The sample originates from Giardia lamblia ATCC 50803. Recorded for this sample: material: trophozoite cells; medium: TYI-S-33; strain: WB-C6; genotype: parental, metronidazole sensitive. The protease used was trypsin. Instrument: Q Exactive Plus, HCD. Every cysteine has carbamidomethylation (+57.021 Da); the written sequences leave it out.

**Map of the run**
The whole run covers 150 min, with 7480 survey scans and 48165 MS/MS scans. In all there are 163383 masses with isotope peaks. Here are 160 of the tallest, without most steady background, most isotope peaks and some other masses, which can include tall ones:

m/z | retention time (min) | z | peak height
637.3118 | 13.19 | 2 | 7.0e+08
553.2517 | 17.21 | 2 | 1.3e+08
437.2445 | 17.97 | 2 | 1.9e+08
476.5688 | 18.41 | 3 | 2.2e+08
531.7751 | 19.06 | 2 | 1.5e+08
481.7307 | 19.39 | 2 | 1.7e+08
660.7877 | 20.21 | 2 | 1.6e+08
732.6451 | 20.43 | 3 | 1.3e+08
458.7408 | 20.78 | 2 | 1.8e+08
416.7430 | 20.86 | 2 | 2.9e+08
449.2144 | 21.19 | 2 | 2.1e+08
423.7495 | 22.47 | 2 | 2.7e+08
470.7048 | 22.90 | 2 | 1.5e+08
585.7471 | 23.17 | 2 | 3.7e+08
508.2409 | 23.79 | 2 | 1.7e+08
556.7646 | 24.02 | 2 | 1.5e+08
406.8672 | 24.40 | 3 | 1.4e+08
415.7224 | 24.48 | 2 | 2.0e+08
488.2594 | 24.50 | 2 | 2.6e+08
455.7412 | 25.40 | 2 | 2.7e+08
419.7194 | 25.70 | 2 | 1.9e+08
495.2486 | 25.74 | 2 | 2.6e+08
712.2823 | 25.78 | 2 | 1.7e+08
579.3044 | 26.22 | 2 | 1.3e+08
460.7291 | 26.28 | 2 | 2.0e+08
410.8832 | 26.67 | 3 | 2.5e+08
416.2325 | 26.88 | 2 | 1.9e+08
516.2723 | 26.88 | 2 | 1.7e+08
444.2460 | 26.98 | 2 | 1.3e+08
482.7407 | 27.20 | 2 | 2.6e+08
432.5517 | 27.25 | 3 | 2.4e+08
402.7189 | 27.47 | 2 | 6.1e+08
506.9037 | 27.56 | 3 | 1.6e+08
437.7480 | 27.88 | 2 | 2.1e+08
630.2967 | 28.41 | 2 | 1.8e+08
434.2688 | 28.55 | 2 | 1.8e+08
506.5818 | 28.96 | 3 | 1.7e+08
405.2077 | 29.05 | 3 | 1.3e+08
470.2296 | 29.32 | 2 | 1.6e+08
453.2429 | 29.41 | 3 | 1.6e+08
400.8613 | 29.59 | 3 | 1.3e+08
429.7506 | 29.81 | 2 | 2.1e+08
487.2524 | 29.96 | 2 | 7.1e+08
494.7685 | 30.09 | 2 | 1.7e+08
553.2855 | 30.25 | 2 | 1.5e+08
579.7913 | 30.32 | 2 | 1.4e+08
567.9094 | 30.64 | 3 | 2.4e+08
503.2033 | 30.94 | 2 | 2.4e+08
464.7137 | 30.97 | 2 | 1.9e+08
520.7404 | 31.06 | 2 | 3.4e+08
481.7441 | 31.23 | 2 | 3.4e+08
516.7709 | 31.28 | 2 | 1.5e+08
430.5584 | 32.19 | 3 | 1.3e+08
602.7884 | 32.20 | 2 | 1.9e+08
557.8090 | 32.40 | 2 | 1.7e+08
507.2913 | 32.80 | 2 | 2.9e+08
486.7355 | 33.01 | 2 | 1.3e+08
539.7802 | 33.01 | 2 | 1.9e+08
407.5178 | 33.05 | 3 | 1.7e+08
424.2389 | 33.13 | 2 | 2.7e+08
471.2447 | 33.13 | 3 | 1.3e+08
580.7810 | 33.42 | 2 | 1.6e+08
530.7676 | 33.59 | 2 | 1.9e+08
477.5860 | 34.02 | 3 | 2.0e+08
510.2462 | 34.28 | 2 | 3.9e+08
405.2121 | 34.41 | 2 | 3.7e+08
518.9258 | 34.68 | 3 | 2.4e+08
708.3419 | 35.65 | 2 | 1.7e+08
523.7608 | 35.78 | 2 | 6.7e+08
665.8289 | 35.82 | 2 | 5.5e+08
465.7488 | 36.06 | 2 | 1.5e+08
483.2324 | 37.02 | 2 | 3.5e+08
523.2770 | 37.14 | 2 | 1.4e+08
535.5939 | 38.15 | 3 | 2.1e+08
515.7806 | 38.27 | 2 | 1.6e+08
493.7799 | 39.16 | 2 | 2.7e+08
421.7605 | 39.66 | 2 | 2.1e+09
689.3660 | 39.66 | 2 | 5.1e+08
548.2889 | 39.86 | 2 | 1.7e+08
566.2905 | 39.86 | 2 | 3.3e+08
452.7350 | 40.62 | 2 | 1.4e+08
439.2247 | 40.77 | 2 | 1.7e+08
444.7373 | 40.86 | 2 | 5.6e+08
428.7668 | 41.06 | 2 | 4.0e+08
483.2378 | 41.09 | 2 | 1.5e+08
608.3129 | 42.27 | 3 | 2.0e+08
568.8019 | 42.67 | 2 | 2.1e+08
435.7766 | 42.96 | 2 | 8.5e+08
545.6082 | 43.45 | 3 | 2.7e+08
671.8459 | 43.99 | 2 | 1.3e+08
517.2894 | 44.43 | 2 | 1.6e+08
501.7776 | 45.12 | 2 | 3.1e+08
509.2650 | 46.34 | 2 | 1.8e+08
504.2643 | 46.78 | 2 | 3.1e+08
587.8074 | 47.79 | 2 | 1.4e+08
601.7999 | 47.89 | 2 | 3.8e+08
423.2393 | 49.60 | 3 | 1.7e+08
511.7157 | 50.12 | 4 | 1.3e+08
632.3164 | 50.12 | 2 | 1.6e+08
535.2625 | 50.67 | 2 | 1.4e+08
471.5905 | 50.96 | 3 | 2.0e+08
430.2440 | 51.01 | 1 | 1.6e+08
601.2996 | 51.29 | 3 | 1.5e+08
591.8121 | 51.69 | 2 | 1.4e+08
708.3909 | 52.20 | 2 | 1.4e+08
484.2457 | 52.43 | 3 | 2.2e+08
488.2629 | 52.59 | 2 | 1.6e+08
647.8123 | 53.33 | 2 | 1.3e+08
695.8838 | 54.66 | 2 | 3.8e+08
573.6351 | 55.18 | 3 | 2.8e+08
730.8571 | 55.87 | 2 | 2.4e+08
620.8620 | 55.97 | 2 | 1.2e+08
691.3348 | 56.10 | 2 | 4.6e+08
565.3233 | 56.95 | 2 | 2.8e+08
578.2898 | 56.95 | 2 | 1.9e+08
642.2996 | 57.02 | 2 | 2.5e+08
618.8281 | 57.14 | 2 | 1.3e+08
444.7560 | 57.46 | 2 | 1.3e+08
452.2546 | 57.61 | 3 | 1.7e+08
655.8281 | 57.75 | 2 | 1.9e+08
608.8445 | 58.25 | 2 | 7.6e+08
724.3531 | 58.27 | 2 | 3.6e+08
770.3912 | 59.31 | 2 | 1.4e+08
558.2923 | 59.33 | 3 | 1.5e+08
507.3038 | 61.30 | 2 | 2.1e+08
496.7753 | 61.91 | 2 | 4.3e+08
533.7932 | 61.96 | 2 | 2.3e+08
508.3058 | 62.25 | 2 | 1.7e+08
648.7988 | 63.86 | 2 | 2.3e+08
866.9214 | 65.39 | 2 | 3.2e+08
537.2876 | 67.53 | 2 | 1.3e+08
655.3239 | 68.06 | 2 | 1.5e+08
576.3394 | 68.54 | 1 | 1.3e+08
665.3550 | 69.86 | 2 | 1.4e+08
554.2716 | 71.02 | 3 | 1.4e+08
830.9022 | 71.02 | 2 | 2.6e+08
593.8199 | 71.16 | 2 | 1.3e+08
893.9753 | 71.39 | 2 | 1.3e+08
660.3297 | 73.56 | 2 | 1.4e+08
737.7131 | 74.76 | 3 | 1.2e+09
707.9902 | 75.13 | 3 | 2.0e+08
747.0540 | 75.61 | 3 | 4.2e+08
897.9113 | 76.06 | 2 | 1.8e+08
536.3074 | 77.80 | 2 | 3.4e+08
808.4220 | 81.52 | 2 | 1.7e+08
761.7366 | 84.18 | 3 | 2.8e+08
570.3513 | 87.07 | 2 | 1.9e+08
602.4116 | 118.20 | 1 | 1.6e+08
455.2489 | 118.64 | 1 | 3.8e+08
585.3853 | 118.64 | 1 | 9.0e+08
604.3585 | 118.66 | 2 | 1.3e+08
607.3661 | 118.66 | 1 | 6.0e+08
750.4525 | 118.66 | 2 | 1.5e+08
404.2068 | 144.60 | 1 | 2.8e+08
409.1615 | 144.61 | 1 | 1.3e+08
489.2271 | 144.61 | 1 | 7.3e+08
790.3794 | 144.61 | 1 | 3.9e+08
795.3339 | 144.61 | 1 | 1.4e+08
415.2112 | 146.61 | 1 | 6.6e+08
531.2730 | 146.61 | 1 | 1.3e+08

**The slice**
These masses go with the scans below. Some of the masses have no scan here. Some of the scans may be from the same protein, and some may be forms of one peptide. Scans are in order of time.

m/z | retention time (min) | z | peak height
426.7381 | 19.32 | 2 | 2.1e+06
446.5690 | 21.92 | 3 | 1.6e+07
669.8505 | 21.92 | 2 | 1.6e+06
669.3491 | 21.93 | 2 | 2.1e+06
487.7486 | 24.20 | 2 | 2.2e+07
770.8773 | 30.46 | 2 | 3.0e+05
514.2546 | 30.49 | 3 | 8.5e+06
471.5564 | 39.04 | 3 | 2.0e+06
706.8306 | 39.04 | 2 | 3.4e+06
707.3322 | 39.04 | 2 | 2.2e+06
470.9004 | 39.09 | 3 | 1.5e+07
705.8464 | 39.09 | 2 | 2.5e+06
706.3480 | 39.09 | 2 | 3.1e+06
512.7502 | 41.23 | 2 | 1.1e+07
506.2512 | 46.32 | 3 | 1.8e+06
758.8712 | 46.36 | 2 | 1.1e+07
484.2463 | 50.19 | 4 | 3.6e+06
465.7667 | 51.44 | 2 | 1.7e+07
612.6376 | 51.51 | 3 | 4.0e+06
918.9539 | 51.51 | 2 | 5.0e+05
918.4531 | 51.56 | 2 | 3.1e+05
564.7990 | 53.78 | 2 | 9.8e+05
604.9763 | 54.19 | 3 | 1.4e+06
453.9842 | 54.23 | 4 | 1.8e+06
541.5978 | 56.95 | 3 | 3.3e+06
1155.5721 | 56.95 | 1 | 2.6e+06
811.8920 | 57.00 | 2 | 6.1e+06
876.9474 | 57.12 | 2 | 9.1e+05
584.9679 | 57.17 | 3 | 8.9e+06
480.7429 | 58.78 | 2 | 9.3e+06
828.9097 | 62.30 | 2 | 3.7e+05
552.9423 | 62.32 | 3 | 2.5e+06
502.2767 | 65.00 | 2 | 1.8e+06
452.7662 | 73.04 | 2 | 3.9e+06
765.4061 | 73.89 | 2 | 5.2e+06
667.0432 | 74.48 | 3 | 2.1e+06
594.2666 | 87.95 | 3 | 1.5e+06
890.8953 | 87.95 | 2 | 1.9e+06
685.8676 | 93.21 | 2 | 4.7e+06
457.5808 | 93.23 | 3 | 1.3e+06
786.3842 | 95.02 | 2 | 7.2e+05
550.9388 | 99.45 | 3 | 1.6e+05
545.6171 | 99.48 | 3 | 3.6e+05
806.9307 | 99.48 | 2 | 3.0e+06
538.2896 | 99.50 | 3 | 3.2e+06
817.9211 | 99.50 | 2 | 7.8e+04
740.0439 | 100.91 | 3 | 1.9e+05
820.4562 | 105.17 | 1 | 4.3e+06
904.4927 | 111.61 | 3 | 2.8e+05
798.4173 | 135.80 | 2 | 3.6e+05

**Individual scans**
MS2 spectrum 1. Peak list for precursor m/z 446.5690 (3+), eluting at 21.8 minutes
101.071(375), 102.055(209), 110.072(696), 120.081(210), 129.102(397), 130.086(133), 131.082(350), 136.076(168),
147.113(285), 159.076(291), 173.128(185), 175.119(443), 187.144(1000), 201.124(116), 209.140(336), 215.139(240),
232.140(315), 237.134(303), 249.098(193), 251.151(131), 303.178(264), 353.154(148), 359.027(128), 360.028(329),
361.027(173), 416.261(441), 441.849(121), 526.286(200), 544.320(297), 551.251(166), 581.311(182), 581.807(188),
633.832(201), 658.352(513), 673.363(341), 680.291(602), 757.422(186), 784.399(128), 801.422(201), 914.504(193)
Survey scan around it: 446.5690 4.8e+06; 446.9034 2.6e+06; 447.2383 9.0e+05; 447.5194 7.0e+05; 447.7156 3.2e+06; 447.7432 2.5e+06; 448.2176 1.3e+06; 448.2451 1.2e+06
Peak identities:
ion	m/z
immonium Q	101.07
immonium E	102.06
immonium H	110.07
a2	131.08
b2	159.08
y1	175.12
y2	303.18
int SQH	353.15
y3	416.26
y8++	526.29
y4	544.32
y9-H2O++	581.31
y9-NH3++	581.81
y10++	633.83
y5	673.36
y6-NH3	784.40
y6	801.42
y7	914.50
Candidate sequences: {"ASQHLQEQLQR": "confident"}

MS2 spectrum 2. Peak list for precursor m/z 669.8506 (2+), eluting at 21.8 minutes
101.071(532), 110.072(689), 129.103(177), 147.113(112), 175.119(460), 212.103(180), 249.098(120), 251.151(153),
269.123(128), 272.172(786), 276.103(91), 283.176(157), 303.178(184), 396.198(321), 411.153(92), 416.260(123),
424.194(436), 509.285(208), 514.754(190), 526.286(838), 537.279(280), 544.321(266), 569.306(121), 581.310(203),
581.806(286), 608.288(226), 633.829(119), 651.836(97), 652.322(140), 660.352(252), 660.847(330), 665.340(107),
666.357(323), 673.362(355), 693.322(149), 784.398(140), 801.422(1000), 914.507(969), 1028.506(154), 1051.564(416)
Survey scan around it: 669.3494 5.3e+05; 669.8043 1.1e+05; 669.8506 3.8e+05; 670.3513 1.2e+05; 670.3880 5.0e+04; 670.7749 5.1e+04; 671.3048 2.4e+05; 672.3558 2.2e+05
Peak identities:
ion	m/z
immonium Q	101.07
immonium H	110.07
y1	175.12
int HL	251.15
b3-H2O	269.12
y2	303.18
a4	396.20
y3	416.26
b4	424.19
a5	509.29
y8++	526.29
b5	537.28
y4	544.32
y9-H2O++	581.31
y9-NH3++	581.81
y10++	633.83
p-H2O++	660.35
b6	665.34
y5	673.36
y6-NH3	784.40
y6	801.42
y7	914.51
y8	1051.56
Candidate sequences: {"ASQHLQEQLQR isolated at M+1": "confident"}

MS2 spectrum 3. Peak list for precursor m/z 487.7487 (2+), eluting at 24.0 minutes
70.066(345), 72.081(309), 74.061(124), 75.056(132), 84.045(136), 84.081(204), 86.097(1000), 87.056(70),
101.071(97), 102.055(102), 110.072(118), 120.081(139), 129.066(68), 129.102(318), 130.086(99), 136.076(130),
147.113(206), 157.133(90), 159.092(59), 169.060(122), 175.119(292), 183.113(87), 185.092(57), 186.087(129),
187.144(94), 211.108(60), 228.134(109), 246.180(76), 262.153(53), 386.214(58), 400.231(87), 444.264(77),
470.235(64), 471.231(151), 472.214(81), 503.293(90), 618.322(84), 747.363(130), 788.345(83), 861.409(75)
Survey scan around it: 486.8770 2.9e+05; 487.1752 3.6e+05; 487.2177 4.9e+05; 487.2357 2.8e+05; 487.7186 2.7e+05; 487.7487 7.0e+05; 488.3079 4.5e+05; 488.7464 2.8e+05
Peak identities:
ion	m/z
immonium E-H2O	84.05
immonium L/I	86.10
immonium N	87.06
immonium Q	101.07
immonium E	102.06
y1	175.12
b2-NH3	211.11
b2	228.13
y2	262.15
y4	503.29
y5	618.32
y6	747.36
y7	861.41
Candidate sequences: {"LNEDLQSR": "confident"}

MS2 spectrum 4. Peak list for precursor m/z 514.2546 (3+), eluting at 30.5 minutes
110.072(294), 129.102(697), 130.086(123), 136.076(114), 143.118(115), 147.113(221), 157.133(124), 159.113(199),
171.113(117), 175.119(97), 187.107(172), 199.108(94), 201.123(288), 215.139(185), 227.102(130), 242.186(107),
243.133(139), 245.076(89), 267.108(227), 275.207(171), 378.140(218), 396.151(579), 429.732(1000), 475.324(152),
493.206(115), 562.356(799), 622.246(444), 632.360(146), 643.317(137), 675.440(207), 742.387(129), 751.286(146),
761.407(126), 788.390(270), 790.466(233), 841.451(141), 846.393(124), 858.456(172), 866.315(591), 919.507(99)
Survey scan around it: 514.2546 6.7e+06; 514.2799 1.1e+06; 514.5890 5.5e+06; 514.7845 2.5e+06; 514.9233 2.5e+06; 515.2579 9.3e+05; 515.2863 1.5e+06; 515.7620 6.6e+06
Peak identities:
ion	m/z
immonium H	110.07
y1-H2O	129.10
y1-NH3	130.09
y1	147.11
int EP-CO	199.11
int IS	201.12
int EP	227.10
int LK	242.19
int ED	245.08
b2	267.11
y2	275.21
b3-H2O	378.14
b3	396.15
y4	475.32
b4	493.21
y5	562.36
b5	622.25
y6	675.44
b6	751.29
y7	790.47
b7	866.32
y8	919.51
Candidate sequences: {"HEEPEEDISSLKK": "confident"}

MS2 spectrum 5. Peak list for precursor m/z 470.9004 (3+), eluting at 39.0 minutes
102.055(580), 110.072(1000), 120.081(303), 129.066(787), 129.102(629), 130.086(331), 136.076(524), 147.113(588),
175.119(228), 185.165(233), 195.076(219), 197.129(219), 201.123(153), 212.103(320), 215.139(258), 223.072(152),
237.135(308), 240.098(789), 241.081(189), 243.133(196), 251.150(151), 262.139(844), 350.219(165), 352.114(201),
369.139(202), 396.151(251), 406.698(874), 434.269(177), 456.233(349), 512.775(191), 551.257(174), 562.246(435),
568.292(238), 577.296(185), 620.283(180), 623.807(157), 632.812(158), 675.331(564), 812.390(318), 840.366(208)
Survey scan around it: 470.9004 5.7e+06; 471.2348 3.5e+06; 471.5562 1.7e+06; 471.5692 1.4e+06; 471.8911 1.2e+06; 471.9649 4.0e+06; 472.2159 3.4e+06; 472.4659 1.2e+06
Peak identities:
ion	m/z
a1	102.06
immonium H	110.07
y1-H2O	129.10
y1-NH3	130.09
y1	147.11
int EL-CO	215.14
int VH	237.14
b2-H2O	240.10
b2-NH3	241.08
int EL	243.13
int HL	251.15
y2	262.14
int LVH	350.22
b3-H2O	369.14
y7++	406.70
y8++	456.23
y9++	512.78
y5	562.25
y10-H2O++	568.29
y10++	577.30
y11-NH3++	632.81
y6	675.33
y7	812.39
Candidate sequences: {"EQELVHLANDDK": "confident"}

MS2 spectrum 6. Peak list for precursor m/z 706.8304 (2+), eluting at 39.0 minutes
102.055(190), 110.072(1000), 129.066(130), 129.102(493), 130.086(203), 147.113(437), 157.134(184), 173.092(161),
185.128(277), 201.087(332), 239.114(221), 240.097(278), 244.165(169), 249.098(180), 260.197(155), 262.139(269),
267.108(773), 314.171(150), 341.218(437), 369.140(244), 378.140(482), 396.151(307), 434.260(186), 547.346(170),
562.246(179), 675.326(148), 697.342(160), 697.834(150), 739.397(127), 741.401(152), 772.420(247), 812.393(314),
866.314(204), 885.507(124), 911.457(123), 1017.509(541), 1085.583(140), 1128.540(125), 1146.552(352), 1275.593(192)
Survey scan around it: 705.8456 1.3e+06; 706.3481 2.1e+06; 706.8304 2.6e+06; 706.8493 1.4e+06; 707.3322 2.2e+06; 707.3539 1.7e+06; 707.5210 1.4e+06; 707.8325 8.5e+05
Against scan 4, this peptide measures about 128.10 Da lighter. Shared peaks include that scan's b2, b3, b7 and y1. Shifted by that mass: that scan's y5 to 434.26 (y4 here), y6 to 547.35 (y5 here).
Peak identities:
ion	m/z
immonium E	102.06
immonium H	110.07
y1-H2O	129.10
y1-NH3	130.09
y1	147.11
a2	239.11
b2-H2O	249.10
y2	260.20
b2	267.11
b3-H2O	378.14
b3	396.15
y4	434.26
y5	547.35
b7	866.31
y9	1017.51
y10-H2O	1128.54
y10	1146.55
y11	1275.59
Candidate sequences: {"HEEPEEDISSLK": "confident"}

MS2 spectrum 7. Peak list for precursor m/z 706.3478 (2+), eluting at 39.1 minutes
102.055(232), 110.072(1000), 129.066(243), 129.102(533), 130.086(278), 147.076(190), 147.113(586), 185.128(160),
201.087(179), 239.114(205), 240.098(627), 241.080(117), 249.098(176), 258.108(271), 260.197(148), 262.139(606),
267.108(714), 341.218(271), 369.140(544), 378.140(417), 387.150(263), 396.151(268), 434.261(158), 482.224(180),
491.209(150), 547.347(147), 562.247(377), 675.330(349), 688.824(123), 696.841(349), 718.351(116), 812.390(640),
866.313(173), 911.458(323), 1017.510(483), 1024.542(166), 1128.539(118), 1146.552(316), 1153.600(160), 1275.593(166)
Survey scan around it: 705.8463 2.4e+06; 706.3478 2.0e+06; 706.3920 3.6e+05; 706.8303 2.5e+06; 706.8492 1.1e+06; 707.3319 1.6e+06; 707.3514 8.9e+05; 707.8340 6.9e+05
Peak identities:
ion	m/z
a1	102.06
immonium H	110.07
y1-H2O	129.10
y1-NH3	130.09
y1	147.11
int LA	185.13
b2-H2O	240.10
b2-NH3	241.08
b2	258.11
y2	262.14
b3-H2O	369.14
b3	387.15
b4-H2O	482.22
y4	491.21
y5	562.25
y6	675.33
p-H2O++	696.84
b6-H2O	718.35
y7	812.39
y8	911.46
y9	1024.54
Candidate sequences: {"EQELVHLANDDK isolated at M+1": "confident"}

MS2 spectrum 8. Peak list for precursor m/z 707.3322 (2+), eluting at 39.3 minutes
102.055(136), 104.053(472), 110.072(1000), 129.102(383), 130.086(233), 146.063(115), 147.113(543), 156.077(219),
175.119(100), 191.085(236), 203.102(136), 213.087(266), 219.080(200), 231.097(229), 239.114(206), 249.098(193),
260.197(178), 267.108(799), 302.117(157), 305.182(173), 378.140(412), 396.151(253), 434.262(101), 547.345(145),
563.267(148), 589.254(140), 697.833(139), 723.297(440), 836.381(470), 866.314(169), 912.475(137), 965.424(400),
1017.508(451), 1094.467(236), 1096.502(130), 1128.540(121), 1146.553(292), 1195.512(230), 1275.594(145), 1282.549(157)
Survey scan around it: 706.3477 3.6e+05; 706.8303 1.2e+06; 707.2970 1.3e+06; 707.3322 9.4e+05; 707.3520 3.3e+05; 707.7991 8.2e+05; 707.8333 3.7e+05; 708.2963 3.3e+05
Peak identities:
ion	m/z
immonium E	102.06
immonium H	110.07
y1-H2O	129.10
y1-NH3	130.09
y1	147.11
a2	239.11
b2-H2O	249.10
y2	260.20
b2	267.11
b3-H2O	378.14
b3	396.15
y4	434.26
y5	547.35
b7	866.31
y9	1017.51
y10-H2O	1128.54
y10	1146.55
y11	1275.59
Candidate sequences: {"HEEPEEDISSLK isolated at M+1": "confident"}

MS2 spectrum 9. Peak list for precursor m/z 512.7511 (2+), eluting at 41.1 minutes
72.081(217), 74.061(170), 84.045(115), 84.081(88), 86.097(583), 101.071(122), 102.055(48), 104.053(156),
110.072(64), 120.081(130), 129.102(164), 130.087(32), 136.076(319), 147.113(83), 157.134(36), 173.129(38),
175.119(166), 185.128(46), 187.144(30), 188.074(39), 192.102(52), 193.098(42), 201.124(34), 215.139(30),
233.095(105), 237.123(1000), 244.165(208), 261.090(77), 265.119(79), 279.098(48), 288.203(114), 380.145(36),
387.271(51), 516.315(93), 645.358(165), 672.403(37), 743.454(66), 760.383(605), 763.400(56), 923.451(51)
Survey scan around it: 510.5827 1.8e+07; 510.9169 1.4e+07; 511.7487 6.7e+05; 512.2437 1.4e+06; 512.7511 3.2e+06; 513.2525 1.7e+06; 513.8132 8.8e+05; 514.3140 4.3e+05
Peak identities:
ion	m/z
immonium V	72.08
a1	74.06
immonium E-H2O	84.05
immonium L/I	86.10
immonium E	102.06
immonium Y	136.08
y1	175.12
a2	237.12
b2	265.12
int YD	279.10
y2	288.20
b3	380.15
y3	387.27
y4	516.32
y5	645.36
y6	760.38
y7	923.45
Candidate sequences: {"TYDEEVLR": "confident"}

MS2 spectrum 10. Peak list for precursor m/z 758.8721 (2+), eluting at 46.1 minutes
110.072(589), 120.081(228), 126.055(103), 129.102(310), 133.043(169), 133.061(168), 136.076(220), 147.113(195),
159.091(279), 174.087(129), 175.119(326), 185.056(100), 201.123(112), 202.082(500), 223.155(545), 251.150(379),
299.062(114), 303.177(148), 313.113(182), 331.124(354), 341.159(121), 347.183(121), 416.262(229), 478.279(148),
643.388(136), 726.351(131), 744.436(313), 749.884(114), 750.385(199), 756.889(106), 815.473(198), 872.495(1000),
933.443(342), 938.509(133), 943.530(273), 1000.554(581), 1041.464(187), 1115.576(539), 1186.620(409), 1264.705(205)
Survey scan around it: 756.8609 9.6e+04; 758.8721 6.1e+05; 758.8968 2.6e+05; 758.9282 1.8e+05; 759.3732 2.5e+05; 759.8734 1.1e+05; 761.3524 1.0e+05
Peak identities:
ion	m/z
a2	174.09
y1	175.12
b2-NH3	185.06
b2	202.08
y2	303.18
b3-H2O	313.11
b3	331.12
y3	416.26
y5	643.39
y6	744.44
y7	815.47
y8	872.50
y9	943.53
y10	1000.55
y11	1115.58
y12	1186.62
Candidate sequences: {"NSEADGAGATNILQR": "confident"}

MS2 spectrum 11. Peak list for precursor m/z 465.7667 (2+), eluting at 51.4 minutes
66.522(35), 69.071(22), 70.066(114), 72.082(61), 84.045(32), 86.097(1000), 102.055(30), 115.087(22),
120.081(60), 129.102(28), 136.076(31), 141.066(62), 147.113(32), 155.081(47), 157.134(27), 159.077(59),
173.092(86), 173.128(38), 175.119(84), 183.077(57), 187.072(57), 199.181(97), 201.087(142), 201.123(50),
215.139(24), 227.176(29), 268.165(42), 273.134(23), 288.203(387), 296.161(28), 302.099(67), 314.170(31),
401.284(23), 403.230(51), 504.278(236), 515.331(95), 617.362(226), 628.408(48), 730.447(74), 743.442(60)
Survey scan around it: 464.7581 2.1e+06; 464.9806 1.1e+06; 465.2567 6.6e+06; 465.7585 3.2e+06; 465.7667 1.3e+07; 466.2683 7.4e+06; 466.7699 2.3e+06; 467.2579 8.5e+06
Peak identities:
ion	m/z
immonium E-H2O	84.05
immonium L/I	86.10
a1	102.06
a2	173.09
y1	175.12
b2-H2O	183.08
int II-CO	199.18
b2	201.09
int IT	215.14
int II	227.18
y2	288.20
b3-H2O	296.16
b3	314.17
y3	403.23
y4	504.28
y5	617.36
y6	730.45
Candidate sequences: {"EAIITDLR": "confident"}

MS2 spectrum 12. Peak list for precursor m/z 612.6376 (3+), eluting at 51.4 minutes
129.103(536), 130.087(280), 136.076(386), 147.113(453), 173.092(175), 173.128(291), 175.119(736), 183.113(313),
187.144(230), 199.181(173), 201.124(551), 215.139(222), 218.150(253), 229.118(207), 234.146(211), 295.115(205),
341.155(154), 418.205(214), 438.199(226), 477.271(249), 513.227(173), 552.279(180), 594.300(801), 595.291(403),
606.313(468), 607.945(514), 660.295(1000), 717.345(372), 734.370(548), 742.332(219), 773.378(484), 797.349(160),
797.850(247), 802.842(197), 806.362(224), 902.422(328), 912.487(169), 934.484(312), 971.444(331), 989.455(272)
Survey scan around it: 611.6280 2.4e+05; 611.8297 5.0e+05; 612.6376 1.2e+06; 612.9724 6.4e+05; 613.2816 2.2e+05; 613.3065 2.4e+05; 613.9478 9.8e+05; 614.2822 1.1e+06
Peak identities:
ion	m/z
y1-H2O	129.10
y1-NH3	130.09
y1	147.11
y2	234.15
y5	477.27
y6	606.31
b6	660.30
y7-NH3	717.35
y7	734.37
b7	773.38
b8	902.42
y9	934.48
b9-H2O	971.44
b9	989.46
Candidate sequences: {"GRTESEIESLQETAASK": "confident"}

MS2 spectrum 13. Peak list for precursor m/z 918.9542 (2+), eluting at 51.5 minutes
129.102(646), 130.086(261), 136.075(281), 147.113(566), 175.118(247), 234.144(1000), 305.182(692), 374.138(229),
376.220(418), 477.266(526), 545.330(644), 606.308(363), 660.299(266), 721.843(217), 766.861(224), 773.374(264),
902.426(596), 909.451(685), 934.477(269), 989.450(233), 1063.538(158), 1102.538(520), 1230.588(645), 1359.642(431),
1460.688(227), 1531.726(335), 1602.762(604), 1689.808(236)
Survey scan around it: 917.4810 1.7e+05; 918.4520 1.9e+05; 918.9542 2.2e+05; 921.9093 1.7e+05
Peak identities:
ion	m/z
y1-H2O	129.10
y1-NH3	130.09
y1	147.11
y2	234.14
y3	305.18
y4	376.22
y5	477.27
y6	606.31
b6	660.30
b13-H2O++	721.84
b7	773.37
b8	902.43
p-H2O++	909.45
y9	934.48
b9	989.45
y10	1063.54
b10	1102.54
b11	1230.59
b12	1359.64
b13	1460.69
b14	1531.73
b15	1602.76
b16	1689.81
Candidate sequences: {"GRTESEIESLQETAASK isolated at M+1": "confident"}

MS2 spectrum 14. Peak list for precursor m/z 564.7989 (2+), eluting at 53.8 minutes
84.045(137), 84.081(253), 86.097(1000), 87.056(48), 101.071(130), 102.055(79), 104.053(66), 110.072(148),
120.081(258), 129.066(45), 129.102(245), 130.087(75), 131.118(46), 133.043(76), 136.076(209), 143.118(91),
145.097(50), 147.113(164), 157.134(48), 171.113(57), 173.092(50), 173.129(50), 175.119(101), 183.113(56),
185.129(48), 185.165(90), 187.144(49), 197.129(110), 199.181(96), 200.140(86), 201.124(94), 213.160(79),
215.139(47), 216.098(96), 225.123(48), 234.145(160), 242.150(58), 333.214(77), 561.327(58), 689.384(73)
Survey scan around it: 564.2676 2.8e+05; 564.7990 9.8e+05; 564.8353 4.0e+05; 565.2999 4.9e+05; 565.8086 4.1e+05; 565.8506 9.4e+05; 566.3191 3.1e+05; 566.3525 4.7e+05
Peak identities:
ion	m/z
a1	84.05
immonium K-NH3	84.08
immonium L/I	86.10
immonium Q	101.07
y1-H2O	129.10
y1-NH3	130.09
y1	147.11
int IS-CO	173.13
int IS-H2O	183.11
int IV-CO	185.17
a2	197.13
int IS	201.12
int IV	213.16
int SQ	216.10
b2	225.12
y2	234.15
y3	333.21
y5	561.33
y6	689.38
Candidate sequences: {"[Gln->pyro-Glu]-QISQQDIVSK": "confident"}

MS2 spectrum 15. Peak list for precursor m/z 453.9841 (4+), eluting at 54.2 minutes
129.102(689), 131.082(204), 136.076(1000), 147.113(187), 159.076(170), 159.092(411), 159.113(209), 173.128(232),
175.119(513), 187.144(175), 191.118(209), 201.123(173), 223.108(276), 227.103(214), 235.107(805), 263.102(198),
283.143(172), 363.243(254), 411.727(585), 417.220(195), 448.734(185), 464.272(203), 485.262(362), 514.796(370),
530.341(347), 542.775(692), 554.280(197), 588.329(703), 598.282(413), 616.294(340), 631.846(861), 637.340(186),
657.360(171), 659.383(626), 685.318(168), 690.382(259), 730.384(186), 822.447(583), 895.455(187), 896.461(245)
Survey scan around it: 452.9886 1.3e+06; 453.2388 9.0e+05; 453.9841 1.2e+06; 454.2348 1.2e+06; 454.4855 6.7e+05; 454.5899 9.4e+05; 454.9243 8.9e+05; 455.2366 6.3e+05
Peak identities:
ion	m/z
immonium Y	136.08
y1	175.12
y6++	411.73
y7++	485.26
y4	530.34
y8++	542.78
b5-H2O	598.28
b5	616.29
y5	659.38
y6	822.45
Candidate sequences: {"KEQETIDFYENLKR": "confident"}
Likely interfering peptide: GTWTKPELPIMHGNAR, charge 4, m/z 452.74; its peaks: b2 159.08, y4 417.22, y5 554.28, y6 685.32, y8 895.46

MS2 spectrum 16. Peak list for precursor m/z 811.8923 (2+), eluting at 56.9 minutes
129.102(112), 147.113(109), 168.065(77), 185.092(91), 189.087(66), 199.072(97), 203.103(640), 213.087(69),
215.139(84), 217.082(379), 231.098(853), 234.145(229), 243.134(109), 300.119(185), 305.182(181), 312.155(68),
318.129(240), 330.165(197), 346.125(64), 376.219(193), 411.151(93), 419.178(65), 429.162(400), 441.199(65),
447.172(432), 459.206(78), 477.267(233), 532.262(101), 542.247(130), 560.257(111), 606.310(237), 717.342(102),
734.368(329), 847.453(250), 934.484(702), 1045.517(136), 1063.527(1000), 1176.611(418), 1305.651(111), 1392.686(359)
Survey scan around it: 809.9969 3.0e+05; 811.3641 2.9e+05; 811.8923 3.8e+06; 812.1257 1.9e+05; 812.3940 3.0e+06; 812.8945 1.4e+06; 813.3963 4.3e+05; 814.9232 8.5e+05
Relative to scan 12, the neutral mass is about 213.12 Da lighter. The peaks in common include scan 12's y1, y2, y5, y6, y7 and y9. Moved by the same mass: scan 12's b6 to 447.17 (b4 here), b7 to 560.26 (b5 here).
Peak identities:
ion	m/z
y1-H2O	129.10
y1	147.11
int ES-CO	189.09
int ES-H2O	199.07
a2	203.10
b2-H2O	213.09
int EI-CO	215.14
int ES	217.08
b2	231.10
y2	234.15
int EI	243.13
b3-H2O	300.12
y3	305.18
int SEI-H2O	312.16
b3	318.13
int SEI	330.17
int ESE	346.13
y4	376.22
a4	419.18
b4-H2O	429.16
b4	447.17
int ESEI	459.21
y5	477.27
y10++	532.26
b5-H2O	542.25
b5	560.26
y6	606.31
y7-NH3	717.34
y7	734.37
y8	847.45
y9	934.48
y10-H2O	1045.52
y10	1063.53
y11	1176.61
y12	1305.65
y13	1392.69
Candidate sequences: {"TESEIESLQETAASK": "confident"}

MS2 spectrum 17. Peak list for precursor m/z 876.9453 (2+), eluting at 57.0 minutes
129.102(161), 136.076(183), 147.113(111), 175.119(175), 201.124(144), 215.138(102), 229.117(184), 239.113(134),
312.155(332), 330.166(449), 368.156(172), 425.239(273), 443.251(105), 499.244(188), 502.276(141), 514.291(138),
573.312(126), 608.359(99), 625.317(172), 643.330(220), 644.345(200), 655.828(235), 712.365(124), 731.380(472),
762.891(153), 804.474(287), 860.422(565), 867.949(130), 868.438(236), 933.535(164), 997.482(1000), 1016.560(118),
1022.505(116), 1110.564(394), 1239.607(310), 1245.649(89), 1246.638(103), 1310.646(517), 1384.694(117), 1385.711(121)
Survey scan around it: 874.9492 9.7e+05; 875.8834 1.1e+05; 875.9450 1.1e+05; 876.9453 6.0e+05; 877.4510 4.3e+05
Peak identities:
ion	m/z
y1	175.12
a2	201.12
int LT	215.14
b2	229.12
b3-H2O	312.16
b3	330.17
b4-H2O	425.24
b4	443.25
y9++	499.24
y4	502.28
b5	514.29
y5	573.31
b6-H2O	625.32
b6	643.33
y6	644.35
y12++	655.83
y13++	712.37
y7	731.38
y14++	762.89
y8	860.42
p-H2O++	867.95
p-NH3++	868.44
y9	997.48
b9	1022.51
y10	1110.56
y11	1239.61
y12	1310.65
Candidate sequences: {"DLTIAELHESAAAQQR": "confident"}

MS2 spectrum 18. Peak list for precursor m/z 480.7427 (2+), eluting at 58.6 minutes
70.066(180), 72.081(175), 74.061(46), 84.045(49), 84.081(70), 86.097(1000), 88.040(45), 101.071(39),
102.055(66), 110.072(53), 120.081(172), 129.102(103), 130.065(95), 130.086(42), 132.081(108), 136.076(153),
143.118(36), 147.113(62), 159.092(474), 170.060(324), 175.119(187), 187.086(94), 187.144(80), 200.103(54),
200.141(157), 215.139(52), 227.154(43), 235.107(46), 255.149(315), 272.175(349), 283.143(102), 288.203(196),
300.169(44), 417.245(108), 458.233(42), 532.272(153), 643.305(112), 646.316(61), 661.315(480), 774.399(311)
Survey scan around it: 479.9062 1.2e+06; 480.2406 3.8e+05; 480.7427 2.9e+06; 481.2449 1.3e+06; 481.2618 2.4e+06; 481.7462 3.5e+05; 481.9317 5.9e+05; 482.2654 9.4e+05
Peak identities:
ion	m/z
immonium E-H2O	84.05
immonium L/I	86.10
immonium D	88.04
immonium E	102.06
immonium W	159.09
y1	175.12
a2	272.18
y2	288.20
b2	300.17
y3	417.25
y4	532.27
y5-H2O	643.31
y5	661.32
y6	774.40
Candidate sequences: {"WLEDEIR": "confident"}

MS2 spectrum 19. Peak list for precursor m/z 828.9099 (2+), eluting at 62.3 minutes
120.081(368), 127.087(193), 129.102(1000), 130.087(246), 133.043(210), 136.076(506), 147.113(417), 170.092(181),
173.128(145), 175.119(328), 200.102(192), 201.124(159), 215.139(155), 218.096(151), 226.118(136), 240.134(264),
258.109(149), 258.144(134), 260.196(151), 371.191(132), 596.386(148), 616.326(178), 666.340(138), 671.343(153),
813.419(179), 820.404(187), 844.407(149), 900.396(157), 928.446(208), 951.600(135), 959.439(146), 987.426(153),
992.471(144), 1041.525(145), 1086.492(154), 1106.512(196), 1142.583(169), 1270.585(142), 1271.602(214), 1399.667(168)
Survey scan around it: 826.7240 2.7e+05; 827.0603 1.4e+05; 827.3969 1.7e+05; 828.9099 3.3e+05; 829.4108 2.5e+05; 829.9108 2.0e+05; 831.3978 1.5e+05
Peak identities:
ion	m/z
immonium F	120.08
y1-H2O	129.10
y1-NH3	130.09
immonium Y	136.08
y1	147.11
int TI	215.14
b2-H2O	240.13
int EQ	258.11
b2	258.14
y2	260.20
y5	666.34
y6	813.42
p-NH3++	820.40
b7	844.41
y7	928.45
y8	1041.53
y9	1142.58
y10	1271.60
y11	1399.67
Candidate sequences: {"KEQETIDFYENLK": "confident"}

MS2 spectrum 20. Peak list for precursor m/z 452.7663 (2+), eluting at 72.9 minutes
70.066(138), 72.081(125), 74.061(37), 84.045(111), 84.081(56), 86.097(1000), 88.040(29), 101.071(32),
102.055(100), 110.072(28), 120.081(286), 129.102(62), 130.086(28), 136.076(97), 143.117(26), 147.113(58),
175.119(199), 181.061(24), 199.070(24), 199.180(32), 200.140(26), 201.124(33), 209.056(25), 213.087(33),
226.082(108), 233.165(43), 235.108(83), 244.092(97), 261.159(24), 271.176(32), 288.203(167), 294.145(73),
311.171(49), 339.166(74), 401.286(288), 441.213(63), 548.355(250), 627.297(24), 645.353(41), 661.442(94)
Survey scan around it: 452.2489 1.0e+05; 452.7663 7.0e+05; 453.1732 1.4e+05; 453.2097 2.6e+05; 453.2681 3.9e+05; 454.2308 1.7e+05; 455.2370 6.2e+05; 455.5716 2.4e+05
Peak identities:
ion	m/z
immonium E-H2O	84.05
immonium L/I	86.10
a1	102.06
immonium F	120.08
y1	175.12
b2-H2O	226.08
int LF-CO	233.17
b2	244.09
int LF	261.16
y2-NH3	271.18
y2	288.20
b3-H2O	339.17
y3	401.29
y4	548.36
y5	661.44
Candidate sequences: {"ENLFLLR": "confident"}

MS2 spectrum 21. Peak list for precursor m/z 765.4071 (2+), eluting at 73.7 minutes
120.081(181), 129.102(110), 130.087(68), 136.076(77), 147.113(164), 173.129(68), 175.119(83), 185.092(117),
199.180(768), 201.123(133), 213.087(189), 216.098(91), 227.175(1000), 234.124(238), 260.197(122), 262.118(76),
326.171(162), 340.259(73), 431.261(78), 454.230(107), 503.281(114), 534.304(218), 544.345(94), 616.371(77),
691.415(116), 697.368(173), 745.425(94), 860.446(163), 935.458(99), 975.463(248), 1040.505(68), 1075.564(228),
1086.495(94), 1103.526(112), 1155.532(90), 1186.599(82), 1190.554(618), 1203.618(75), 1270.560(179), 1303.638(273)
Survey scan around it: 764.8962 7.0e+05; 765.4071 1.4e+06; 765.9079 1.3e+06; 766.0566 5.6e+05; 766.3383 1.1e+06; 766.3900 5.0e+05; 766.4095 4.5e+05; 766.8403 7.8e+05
Peak identities:
ion	m/z
y1-H2O	129.10
y1-NH3	130.09
y1	147.11
int IS-CO	173.13
a2	199.18
int IS	201.12
int SQ	216.10
b2	227.18
y2	260.20
b3	340.26
y4	503.28
y5	616.37
y8	975.46
y9-NH3	1086.50
y9	1103.53
y10	1190.55
y11	1303.64
Candidate sequences: {"LLISQDDELNELK": "confident"}

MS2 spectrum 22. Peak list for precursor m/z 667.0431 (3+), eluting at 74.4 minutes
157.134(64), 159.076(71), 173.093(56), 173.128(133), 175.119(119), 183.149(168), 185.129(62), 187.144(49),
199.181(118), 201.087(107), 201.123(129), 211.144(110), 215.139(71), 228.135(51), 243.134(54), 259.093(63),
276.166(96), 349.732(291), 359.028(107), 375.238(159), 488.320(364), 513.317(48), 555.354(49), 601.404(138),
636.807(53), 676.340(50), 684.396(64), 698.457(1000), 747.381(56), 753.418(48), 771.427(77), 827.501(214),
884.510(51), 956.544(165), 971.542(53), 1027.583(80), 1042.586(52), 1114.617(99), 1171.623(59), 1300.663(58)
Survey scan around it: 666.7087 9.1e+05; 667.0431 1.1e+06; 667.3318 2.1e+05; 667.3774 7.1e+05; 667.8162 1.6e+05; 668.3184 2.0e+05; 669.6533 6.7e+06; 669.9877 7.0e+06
Peak identities:
ion	m/z
int AL-CO	157.13
int SA	159.08
int EA-CO	173.09
int SL-CO	173.13
y1	175.12
int PI-CO	183.15
int AL	185.13
int EA	201.09
int SL	201.12
int PI	211.14
int LE-CO	215.14
int LE	243.13
int EE	259.09
y2	276.17
y6++	349.73
y3	375.24
y4	488.32
b5	555.35
y5	601.40
b6	684.40
y6	698.46
b7-H2O	753.42
b7	771.43
y7	827.50
b8	884.51
y8	956.54
b9	971.54
y9	1027.58
b10	1042.59
y10	1114.62
b11	1171.62
b12	1300.66
Candidate sequences: {"LKEALESLSAEEPIIVTR isolated at M+1": "confident"}

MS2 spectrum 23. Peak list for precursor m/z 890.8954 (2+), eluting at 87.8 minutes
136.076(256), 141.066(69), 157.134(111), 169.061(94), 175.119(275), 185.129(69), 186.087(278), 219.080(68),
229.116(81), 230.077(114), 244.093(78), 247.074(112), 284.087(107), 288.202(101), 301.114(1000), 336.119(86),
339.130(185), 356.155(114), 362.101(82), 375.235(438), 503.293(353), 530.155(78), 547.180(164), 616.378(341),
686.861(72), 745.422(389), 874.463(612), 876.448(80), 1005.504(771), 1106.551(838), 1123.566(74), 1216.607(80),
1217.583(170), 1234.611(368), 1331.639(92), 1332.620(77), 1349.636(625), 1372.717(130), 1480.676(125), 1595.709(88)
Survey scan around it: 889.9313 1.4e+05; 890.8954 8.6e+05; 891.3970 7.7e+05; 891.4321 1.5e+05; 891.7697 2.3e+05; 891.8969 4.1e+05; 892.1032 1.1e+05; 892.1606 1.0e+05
Peak identities:
ion	m/z
b2-NH3	169.06
y1	175.12
b2	186.09
int DM-CO	219.08
int ND	230.08
int DQ	244.09
int DM	247.07
b3-NH3	284.09
y2	288.20
b3	301.11
int DMD	362.10
y3	375.24
y4	503.29
b5-NH3	530.16
b5	547.18
y5	616.38
y6	745.42
y7	874.46
y8	1005.50
y9	1106.55
y10-H2O	1216.61
y10-NH3	1217.58
y10	1234.61
y11-NH3	1332.62
y11	1349.64
y12	1480.68
y13	1595.71
Candidate sequences: {"ANDMDQTMEELQSLR": "confident"}

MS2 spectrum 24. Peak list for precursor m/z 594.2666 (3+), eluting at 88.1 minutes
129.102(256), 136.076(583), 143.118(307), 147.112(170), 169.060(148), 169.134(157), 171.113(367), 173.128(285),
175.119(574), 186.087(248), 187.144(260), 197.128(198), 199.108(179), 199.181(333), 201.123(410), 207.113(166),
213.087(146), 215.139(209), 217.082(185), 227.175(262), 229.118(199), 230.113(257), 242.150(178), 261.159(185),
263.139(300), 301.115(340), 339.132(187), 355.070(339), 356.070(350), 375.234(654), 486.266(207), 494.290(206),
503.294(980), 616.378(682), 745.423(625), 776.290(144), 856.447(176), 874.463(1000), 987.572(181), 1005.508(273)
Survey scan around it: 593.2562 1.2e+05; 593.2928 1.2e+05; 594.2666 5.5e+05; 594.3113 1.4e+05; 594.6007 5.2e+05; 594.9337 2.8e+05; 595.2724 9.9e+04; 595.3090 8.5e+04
Same neutral mass as scan 23, at another charge and at about the same time. Shared peaks include scan 23's b3, y1, y3, y4, y5, y6, y7 and y8.
Peak identities:
ion	m/z
b2-NH3	169.06
int SL-CO	173.13
y1	175.12
b2	186.09
int SL	201.12
int QT	230.11
int LQ	242.15
b3	301.12
y3	375.23
y4-NH3	486.27
y4	503.29
y5	616.38
y6	745.42
b7	776.29
y7-H2O	856.45
y7	874.46
y8	1005.51
Candidate sequences: {"ANDMDQTMEELQSLR": "confident"}

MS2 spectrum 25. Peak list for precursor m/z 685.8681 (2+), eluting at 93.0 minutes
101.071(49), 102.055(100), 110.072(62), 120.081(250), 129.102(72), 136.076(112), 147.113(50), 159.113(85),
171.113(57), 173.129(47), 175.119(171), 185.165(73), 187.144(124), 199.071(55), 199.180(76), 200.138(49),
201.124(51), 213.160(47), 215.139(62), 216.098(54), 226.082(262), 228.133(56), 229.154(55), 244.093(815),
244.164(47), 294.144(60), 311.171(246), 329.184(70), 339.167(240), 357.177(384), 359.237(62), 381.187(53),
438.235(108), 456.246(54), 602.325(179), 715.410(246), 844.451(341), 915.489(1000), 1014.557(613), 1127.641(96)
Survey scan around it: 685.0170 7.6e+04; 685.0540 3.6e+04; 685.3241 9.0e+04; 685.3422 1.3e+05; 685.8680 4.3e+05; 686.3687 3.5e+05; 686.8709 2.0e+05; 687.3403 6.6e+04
Peak identities:
ion	m/z
a1	102.06
int VA	171.11
y1	175.12
int IV-CO	185.17
int NI-CO	200.14
int IV	213.16
a2	216.10
b2-H2O	226.08
int NI	228.13
b2	244.09
a3	329.18
b3-H2O	339.17
b3	357.18
y3	359.24
b4-H2O	438.24
b4	456.25
y5	602.33
y6	715.41
y7	844.45
y8	915.49
y9	1014.56
y10	1127.64
Candidate sequences: {"ENIVAELNEALR": "confident"}

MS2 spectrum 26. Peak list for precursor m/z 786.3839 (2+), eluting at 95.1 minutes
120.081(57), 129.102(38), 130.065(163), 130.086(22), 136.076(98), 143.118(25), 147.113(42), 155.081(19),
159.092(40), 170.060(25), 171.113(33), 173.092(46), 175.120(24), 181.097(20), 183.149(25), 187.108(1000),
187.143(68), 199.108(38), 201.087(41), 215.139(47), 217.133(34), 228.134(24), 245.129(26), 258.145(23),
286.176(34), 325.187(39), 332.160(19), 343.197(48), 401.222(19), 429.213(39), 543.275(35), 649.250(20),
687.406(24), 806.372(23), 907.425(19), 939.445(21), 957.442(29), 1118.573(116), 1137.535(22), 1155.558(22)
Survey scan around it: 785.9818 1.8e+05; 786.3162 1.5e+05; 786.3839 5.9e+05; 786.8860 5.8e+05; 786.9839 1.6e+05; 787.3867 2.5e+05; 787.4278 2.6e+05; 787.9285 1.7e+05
Peak identities:
ion	m/z
a2	143.12
b2	171.11
int PT-H2O	181.10
y2	187.11
int PT	199.11
b3	258.15
y3	286.18
int PTMV	429.21
b6	543.28
b10-H2O	939.45
b10	957.44
b12-H2O	1137.54
b12	1155.56
Candidate sequences: {"GISDGILDGEPTMVPA": "probable"}

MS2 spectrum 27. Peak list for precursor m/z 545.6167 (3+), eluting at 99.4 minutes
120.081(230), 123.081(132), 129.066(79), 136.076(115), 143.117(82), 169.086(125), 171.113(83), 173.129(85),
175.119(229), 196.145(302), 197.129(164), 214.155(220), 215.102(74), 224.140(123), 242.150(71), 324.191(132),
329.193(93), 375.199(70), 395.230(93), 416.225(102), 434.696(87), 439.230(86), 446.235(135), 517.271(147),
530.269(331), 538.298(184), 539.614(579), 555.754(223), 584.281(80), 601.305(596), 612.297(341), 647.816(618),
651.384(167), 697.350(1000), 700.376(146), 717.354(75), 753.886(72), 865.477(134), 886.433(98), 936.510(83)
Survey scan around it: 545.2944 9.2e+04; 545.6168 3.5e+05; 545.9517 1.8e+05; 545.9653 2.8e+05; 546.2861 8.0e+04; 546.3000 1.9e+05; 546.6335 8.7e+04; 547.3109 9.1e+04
Peak identities:
ion	m/z
int VA-CO	143.12
int VA	171.11
y1	175.12
a2	214.16
b2-H2O	224.14
b2	242.15
b3-NH3	324.19
y3	375.20
b4-NH3	395.23
y4	446.24
y5	517.27
p-H2O+++	539.61
y10++	555.75
y11++	612.30
y12++	647.82
y13++	697.35
y7	717.35
y14++	753.89
Candidate sequences: {"QIVALLEEAEAAAER with a sodium ion in place of a proton (+21.982 Da); the site is not settled": "probable"}

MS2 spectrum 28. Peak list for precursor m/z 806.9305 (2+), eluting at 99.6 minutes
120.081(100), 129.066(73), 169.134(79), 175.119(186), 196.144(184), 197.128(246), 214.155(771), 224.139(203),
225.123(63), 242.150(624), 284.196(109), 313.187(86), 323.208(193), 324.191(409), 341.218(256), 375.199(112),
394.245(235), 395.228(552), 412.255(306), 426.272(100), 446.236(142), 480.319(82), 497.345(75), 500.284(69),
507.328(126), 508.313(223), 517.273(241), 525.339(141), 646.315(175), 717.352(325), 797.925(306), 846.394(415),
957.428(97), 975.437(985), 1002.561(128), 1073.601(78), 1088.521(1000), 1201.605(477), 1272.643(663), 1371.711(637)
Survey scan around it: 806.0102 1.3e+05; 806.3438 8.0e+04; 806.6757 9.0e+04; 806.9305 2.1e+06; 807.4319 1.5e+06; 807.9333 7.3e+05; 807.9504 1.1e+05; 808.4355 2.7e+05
Relative to scan 27, the neutral mass is about 21.98 Da lighter. Recurring here: scan 27's b2, y1, y3, y4, y5 and y7.
Peak identities:
ion	m/z
y1	175.12
a2	214.16
b2-H2O	224.14
b2-NH3	225.12
b2	242.15
int IVA	284.20
b3-H2O	323.21
b3-NH3	324.19
b3	341.22
y3	375.20
b4-H2O	394.25
b4-NH3	395.23
b4	412.26
y4	446.24
a5	497.35
b5-H2O	507.33
b5-NH3	508.31
y5	517.27
b5	525.34
y6	646.32
y7	717.35
p-H2O++	797.93
y8	846.39
y9-H2O	957.43
y9	975.44
y10	1088.52
y11	1201.61
y12	1272.64
y13	1371.71
Candidate sequences: {"QIVALLEEAEAAAER": "confident"}

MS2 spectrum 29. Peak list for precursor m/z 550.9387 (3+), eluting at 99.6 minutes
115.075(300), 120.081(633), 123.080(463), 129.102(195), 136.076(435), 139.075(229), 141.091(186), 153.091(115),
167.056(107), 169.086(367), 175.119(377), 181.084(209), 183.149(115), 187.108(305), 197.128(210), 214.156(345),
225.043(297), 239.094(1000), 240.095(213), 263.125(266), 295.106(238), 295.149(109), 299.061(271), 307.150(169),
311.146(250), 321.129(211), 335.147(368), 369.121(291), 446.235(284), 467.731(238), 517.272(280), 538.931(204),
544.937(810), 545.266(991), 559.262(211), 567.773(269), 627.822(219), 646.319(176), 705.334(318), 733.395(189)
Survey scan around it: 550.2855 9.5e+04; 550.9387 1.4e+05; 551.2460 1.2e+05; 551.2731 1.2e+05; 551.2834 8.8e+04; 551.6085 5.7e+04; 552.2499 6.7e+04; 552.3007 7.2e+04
Peak identities:
ion	m/z
y1	175.12
a2	214.16
y4	446.24
y5	517.27
p-H2O+++	544.94
p-NH3+++	545.27
y6	646.32
y13++	705.33
Candidate sequences: {"QIVALLEEAEAAAER plus a calcium ion in place of two protons (+37.947 Da), site not determined": "possible"}

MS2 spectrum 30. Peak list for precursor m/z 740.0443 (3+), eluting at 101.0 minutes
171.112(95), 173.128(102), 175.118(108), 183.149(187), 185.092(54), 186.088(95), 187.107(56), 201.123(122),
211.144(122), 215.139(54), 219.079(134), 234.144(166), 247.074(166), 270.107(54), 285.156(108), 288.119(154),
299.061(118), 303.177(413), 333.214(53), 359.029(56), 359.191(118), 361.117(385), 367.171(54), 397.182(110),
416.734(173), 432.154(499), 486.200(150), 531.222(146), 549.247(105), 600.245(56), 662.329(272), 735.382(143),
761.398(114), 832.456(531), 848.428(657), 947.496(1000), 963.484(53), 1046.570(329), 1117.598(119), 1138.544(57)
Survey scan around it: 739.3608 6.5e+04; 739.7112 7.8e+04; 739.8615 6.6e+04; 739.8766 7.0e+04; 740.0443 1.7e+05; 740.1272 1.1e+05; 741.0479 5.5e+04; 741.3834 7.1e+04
Peak identities:
ion	m/z
b2	171.11
y4-NH3++	215.14
y2	234.14
y3	333.21
y8++	416.73
y8	832.46
Candidate sequences: {"GISDGILDGEPTMVPASMLVSK isolated at M+1": "possible"}

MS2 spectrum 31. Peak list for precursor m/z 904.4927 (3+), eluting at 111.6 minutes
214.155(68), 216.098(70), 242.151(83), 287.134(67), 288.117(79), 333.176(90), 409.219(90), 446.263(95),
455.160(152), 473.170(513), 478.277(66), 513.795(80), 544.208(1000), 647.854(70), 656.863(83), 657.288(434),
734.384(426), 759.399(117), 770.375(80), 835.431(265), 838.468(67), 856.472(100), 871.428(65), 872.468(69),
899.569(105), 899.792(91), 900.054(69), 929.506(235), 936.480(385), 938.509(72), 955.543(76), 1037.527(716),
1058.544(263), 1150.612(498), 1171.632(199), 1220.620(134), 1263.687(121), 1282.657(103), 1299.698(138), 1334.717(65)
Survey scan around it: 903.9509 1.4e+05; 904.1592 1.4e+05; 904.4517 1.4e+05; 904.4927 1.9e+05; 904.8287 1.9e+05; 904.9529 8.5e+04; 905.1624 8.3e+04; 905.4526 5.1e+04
Peak identities:
ion	m/z
a2	214.16
b2	242.15
int ASQ	287.13
y3	333.18
y4	446.26
y7	759.40
b8-H2O	838.47
b8	856.47
y8	872.47
y9	929.51
b9-NH3	938.51
b9	955.54
y10	1058.54
y11	1171.63
y12-NH3	1282.66
y12	1299.70
Candidate sequences: {"QLTELTGLVASQAVQIEGLNAQLADK isolated at M+1": "probable"}

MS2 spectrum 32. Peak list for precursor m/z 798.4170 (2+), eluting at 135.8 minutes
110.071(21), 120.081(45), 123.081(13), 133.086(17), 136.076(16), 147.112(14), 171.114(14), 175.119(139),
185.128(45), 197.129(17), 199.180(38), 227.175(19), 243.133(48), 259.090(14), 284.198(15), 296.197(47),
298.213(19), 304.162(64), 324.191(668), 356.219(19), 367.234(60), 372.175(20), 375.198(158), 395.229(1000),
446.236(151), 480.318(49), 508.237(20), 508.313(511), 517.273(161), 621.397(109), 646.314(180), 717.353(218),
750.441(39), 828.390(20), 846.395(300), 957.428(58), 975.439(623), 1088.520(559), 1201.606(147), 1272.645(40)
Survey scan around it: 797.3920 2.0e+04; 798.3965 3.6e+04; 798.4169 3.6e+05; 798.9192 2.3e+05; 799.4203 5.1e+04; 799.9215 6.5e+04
Relative to scan 28, this peptide measures about 17.03 Da lighter. Recurring here: that scan's y5, y6, y7, y8, y9, y10, y11 and y12. Shifted by that mass: that scan's b3 to 324.19, b4 to 395.23, b5 to 508.31.
Peak identities:
ion	m/z
int VA	171.11
y1	175.12
int AL	185.13
a2	197.13
int LL-CO	199.18
int LL	227.18
int LE	243.13
int EE	259.09
int IVA	284.20
a3	296.20
int ALL	298.21
y2	304.16
b3	324.19
int LLE	356.22
a4	367.23
int LEE	372.18
y3	375.20
b4	395.23
y4	446.24
a5	480.32
b5	508.31
y5	517.27
b6	621.40
y6	646.31
y7	717.35
b7	750.44
y8-H2O	828.39
y8	846.40
y9-H2O	957.43
y9	975.44
y10	1088.52
y11	1201.61
y12	1272.65
Candidate sequences: {"[Gln->pyro-Glu]-QIVALLEEAEAAAER": "confident"}

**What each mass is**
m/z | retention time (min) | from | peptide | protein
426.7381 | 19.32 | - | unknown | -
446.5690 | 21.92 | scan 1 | ASQHLQEQLQR | Coiled-coil protein (A0A644F1V6)
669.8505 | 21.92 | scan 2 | ASQHLQEQLQR isolated at M+1 | Coiled-coil protein (A0A644F1V6)
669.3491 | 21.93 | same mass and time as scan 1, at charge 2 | ASQHLQEQLQR | Coiled-coil protein (A0A644F1V6)
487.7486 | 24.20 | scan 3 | LNEDLQSR | Coiled-coil protein (A0A644F1V6)
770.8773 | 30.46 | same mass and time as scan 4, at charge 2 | HEEPEEDISSLKK | Coiled-coil protein (A0A644F1V6)
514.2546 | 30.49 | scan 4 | HEEPEEDISSLKK | Coiled-coil protein (A0A644F1V6)
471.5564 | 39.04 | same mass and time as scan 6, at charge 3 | HEEPEEDISSLK | Coiled-coil protein (A0A644F1V6)
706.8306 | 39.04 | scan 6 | HEEPEEDISSLK | Coiled-coil protein (A0A644F1V6)
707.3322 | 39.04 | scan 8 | HEEPEEDISSLK isolated at M+1 | Coiled-coil protein (A0A644F1V6)
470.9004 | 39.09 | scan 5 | EQELVHLANDDK | Coiled-coil protein (A0A644F1V6)
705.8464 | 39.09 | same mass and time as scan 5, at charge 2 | EQELVHLANDDK | Coiled-coil protein (A0A644F1V6)
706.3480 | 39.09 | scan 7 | EQELVHLANDDK isolated at M+1 | Coiled-coil protein (A0A644F1V6)
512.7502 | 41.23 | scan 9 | TYDEEVLR | Coiled-coil protein (A0A644F1V6)
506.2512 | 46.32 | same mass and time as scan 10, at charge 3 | NSEADGAGATNILQR | Coiled-coil protein (A0A644F1V6)
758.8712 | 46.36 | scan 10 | NSEADGAGATNILQR | Coiled-coil protein (A0A644F1V6)
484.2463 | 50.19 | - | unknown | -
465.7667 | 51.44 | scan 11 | EAIITDLR | Coiled-coil protein (A0A644F1V6)
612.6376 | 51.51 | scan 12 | GRTESEIESLQETAASK | Coiled-coil protein (A0A644F1V6)
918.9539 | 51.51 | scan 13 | GRTESEIESLQETAASK isolated at M+1 | Coiled-coil protein (A0A644F1V6)
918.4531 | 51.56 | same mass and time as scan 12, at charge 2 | GRTESEIESLQETAASK | Coiled-coil protein (A0A644F1V6)
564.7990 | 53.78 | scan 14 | [Gln->pyro-Glu]-QISQQDIVSK | Coiled-coil protein (A0A644F1V6)
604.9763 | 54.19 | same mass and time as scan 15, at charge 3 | KEQETIDFYENLKR | Coiled-coil protein (A0A644F1V6)
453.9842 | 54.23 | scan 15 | KEQETIDFYENLKR | Coiled-coil protein (A0A644F1V6)
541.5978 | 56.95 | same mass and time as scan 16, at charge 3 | TESEIESLQETAASK | Coiled-coil protein (A0A644F1V6)
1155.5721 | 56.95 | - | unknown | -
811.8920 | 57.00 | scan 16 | TESEIESLQETAASK | Coiled-coil protein (A0A644F1V6)
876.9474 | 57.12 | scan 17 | DLTIAELHESAAAQQR | Coiled-coil protein (A0A644F1V6)
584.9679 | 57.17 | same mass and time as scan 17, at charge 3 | DLTIAELHESAAAQQR | Coiled-coil protein (A0A644F1V6)
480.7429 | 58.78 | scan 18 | WLEDEIR | Coiled-coil protein (A0A644F1V6)
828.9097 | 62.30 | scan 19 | KEQETIDFYENLK | Coiled-coil protein (A0A644F1V6)
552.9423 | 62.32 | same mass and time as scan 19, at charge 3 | KEQETIDFYENLK | Coiled-coil protein (A0A644F1V6)
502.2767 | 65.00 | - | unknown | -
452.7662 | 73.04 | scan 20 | ENLFLLR | Coiled-coil protein (A0A644F1V6)
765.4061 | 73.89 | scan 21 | LLISQDDELNELK | Coiled-coil protein (A0A644F1V6)
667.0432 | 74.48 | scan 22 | LKEALESLSAEEPIIVTR isolated at M+1 | Coiled-coil protein (A0A644F1V6)
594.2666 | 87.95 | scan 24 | ANDMDQTMEELQSLR | Coiled-coil protein (A0A644F1V6)
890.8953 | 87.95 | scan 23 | ANDMDQTMEELQSLR | Coiled-coil protein (A0A644F1V6)
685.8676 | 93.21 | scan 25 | ENIVAELNEALR | Coiled-coil protein (A0A644F1V6)
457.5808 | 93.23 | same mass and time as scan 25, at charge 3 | ENIVAELNEALR | Coiled-coil protein (A0A644F1V6)
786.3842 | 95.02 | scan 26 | GISDGILDGEPTMVPA | Coiled-coil protein (A0A644F1V6)
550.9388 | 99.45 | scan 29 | QIVALLEEAEAAAER and a calcium ion in place of two protons (+37.947 Da), position not fixed by the fragments (only a guess) | Coiled-coil protein (A0A644F1V6), if the peptide is right
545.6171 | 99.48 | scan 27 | QIVALLEEAEAAAER with a sodium ion in place of a proton (+21.982 Da) (unlocalised) | Coiled-coil protein (A0A644F1V6)
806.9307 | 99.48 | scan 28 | QIVALLEEAEAAAER | Coiled-coil protein (A0A644F1V6)
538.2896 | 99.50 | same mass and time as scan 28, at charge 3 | QIVALLEEAEAAAER | Coiled-coil protein (A0A644F1V6)
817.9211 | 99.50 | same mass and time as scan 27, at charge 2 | QIVALLEEAEAAAER + a sodium ion in place of a proton (+21.982 Da) (site open) | Coiled-coil protein (A0A644F1V6)
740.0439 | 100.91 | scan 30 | GISDGILDGEPTMVPASMLVSK isolated at M+1 (uncertain) | Coiled-coil protein (A0A644F1V6), if the peptide is right
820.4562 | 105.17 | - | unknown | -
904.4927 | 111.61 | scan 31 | QLTELTGLVASQAVQIEGLNAQLADK isolated at M+1 | Coiled-coil protein (A0A644F1V6)
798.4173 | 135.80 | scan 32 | [Gln->pyro-Glu]-QIVALLEEAEAAAER | Coiled-coil protein (A0A644F1V6)

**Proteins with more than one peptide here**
- Scans 1, 2, 3, 4, 5, 6, 7, 8, 9, 10, 11, 12, 13, 14, 15, 16, 17, 18, 19, 20, 21, 22, 23, 24, 25, 26, 27, 28, 31 and 32: 23 peptides of Coiled-coil protein (GL50803_00113677, A0A644F1V6). These scans cover residues 540-546, 557-573, 596-610, 623-634, 637-666, 725-739, 760-767, 787-794, 797-811, 814-834, 861-868, 935-946, 956-975, 978-993 and 1006-1062 of its 3226 residues. Scans 29 and 30 may belong here too.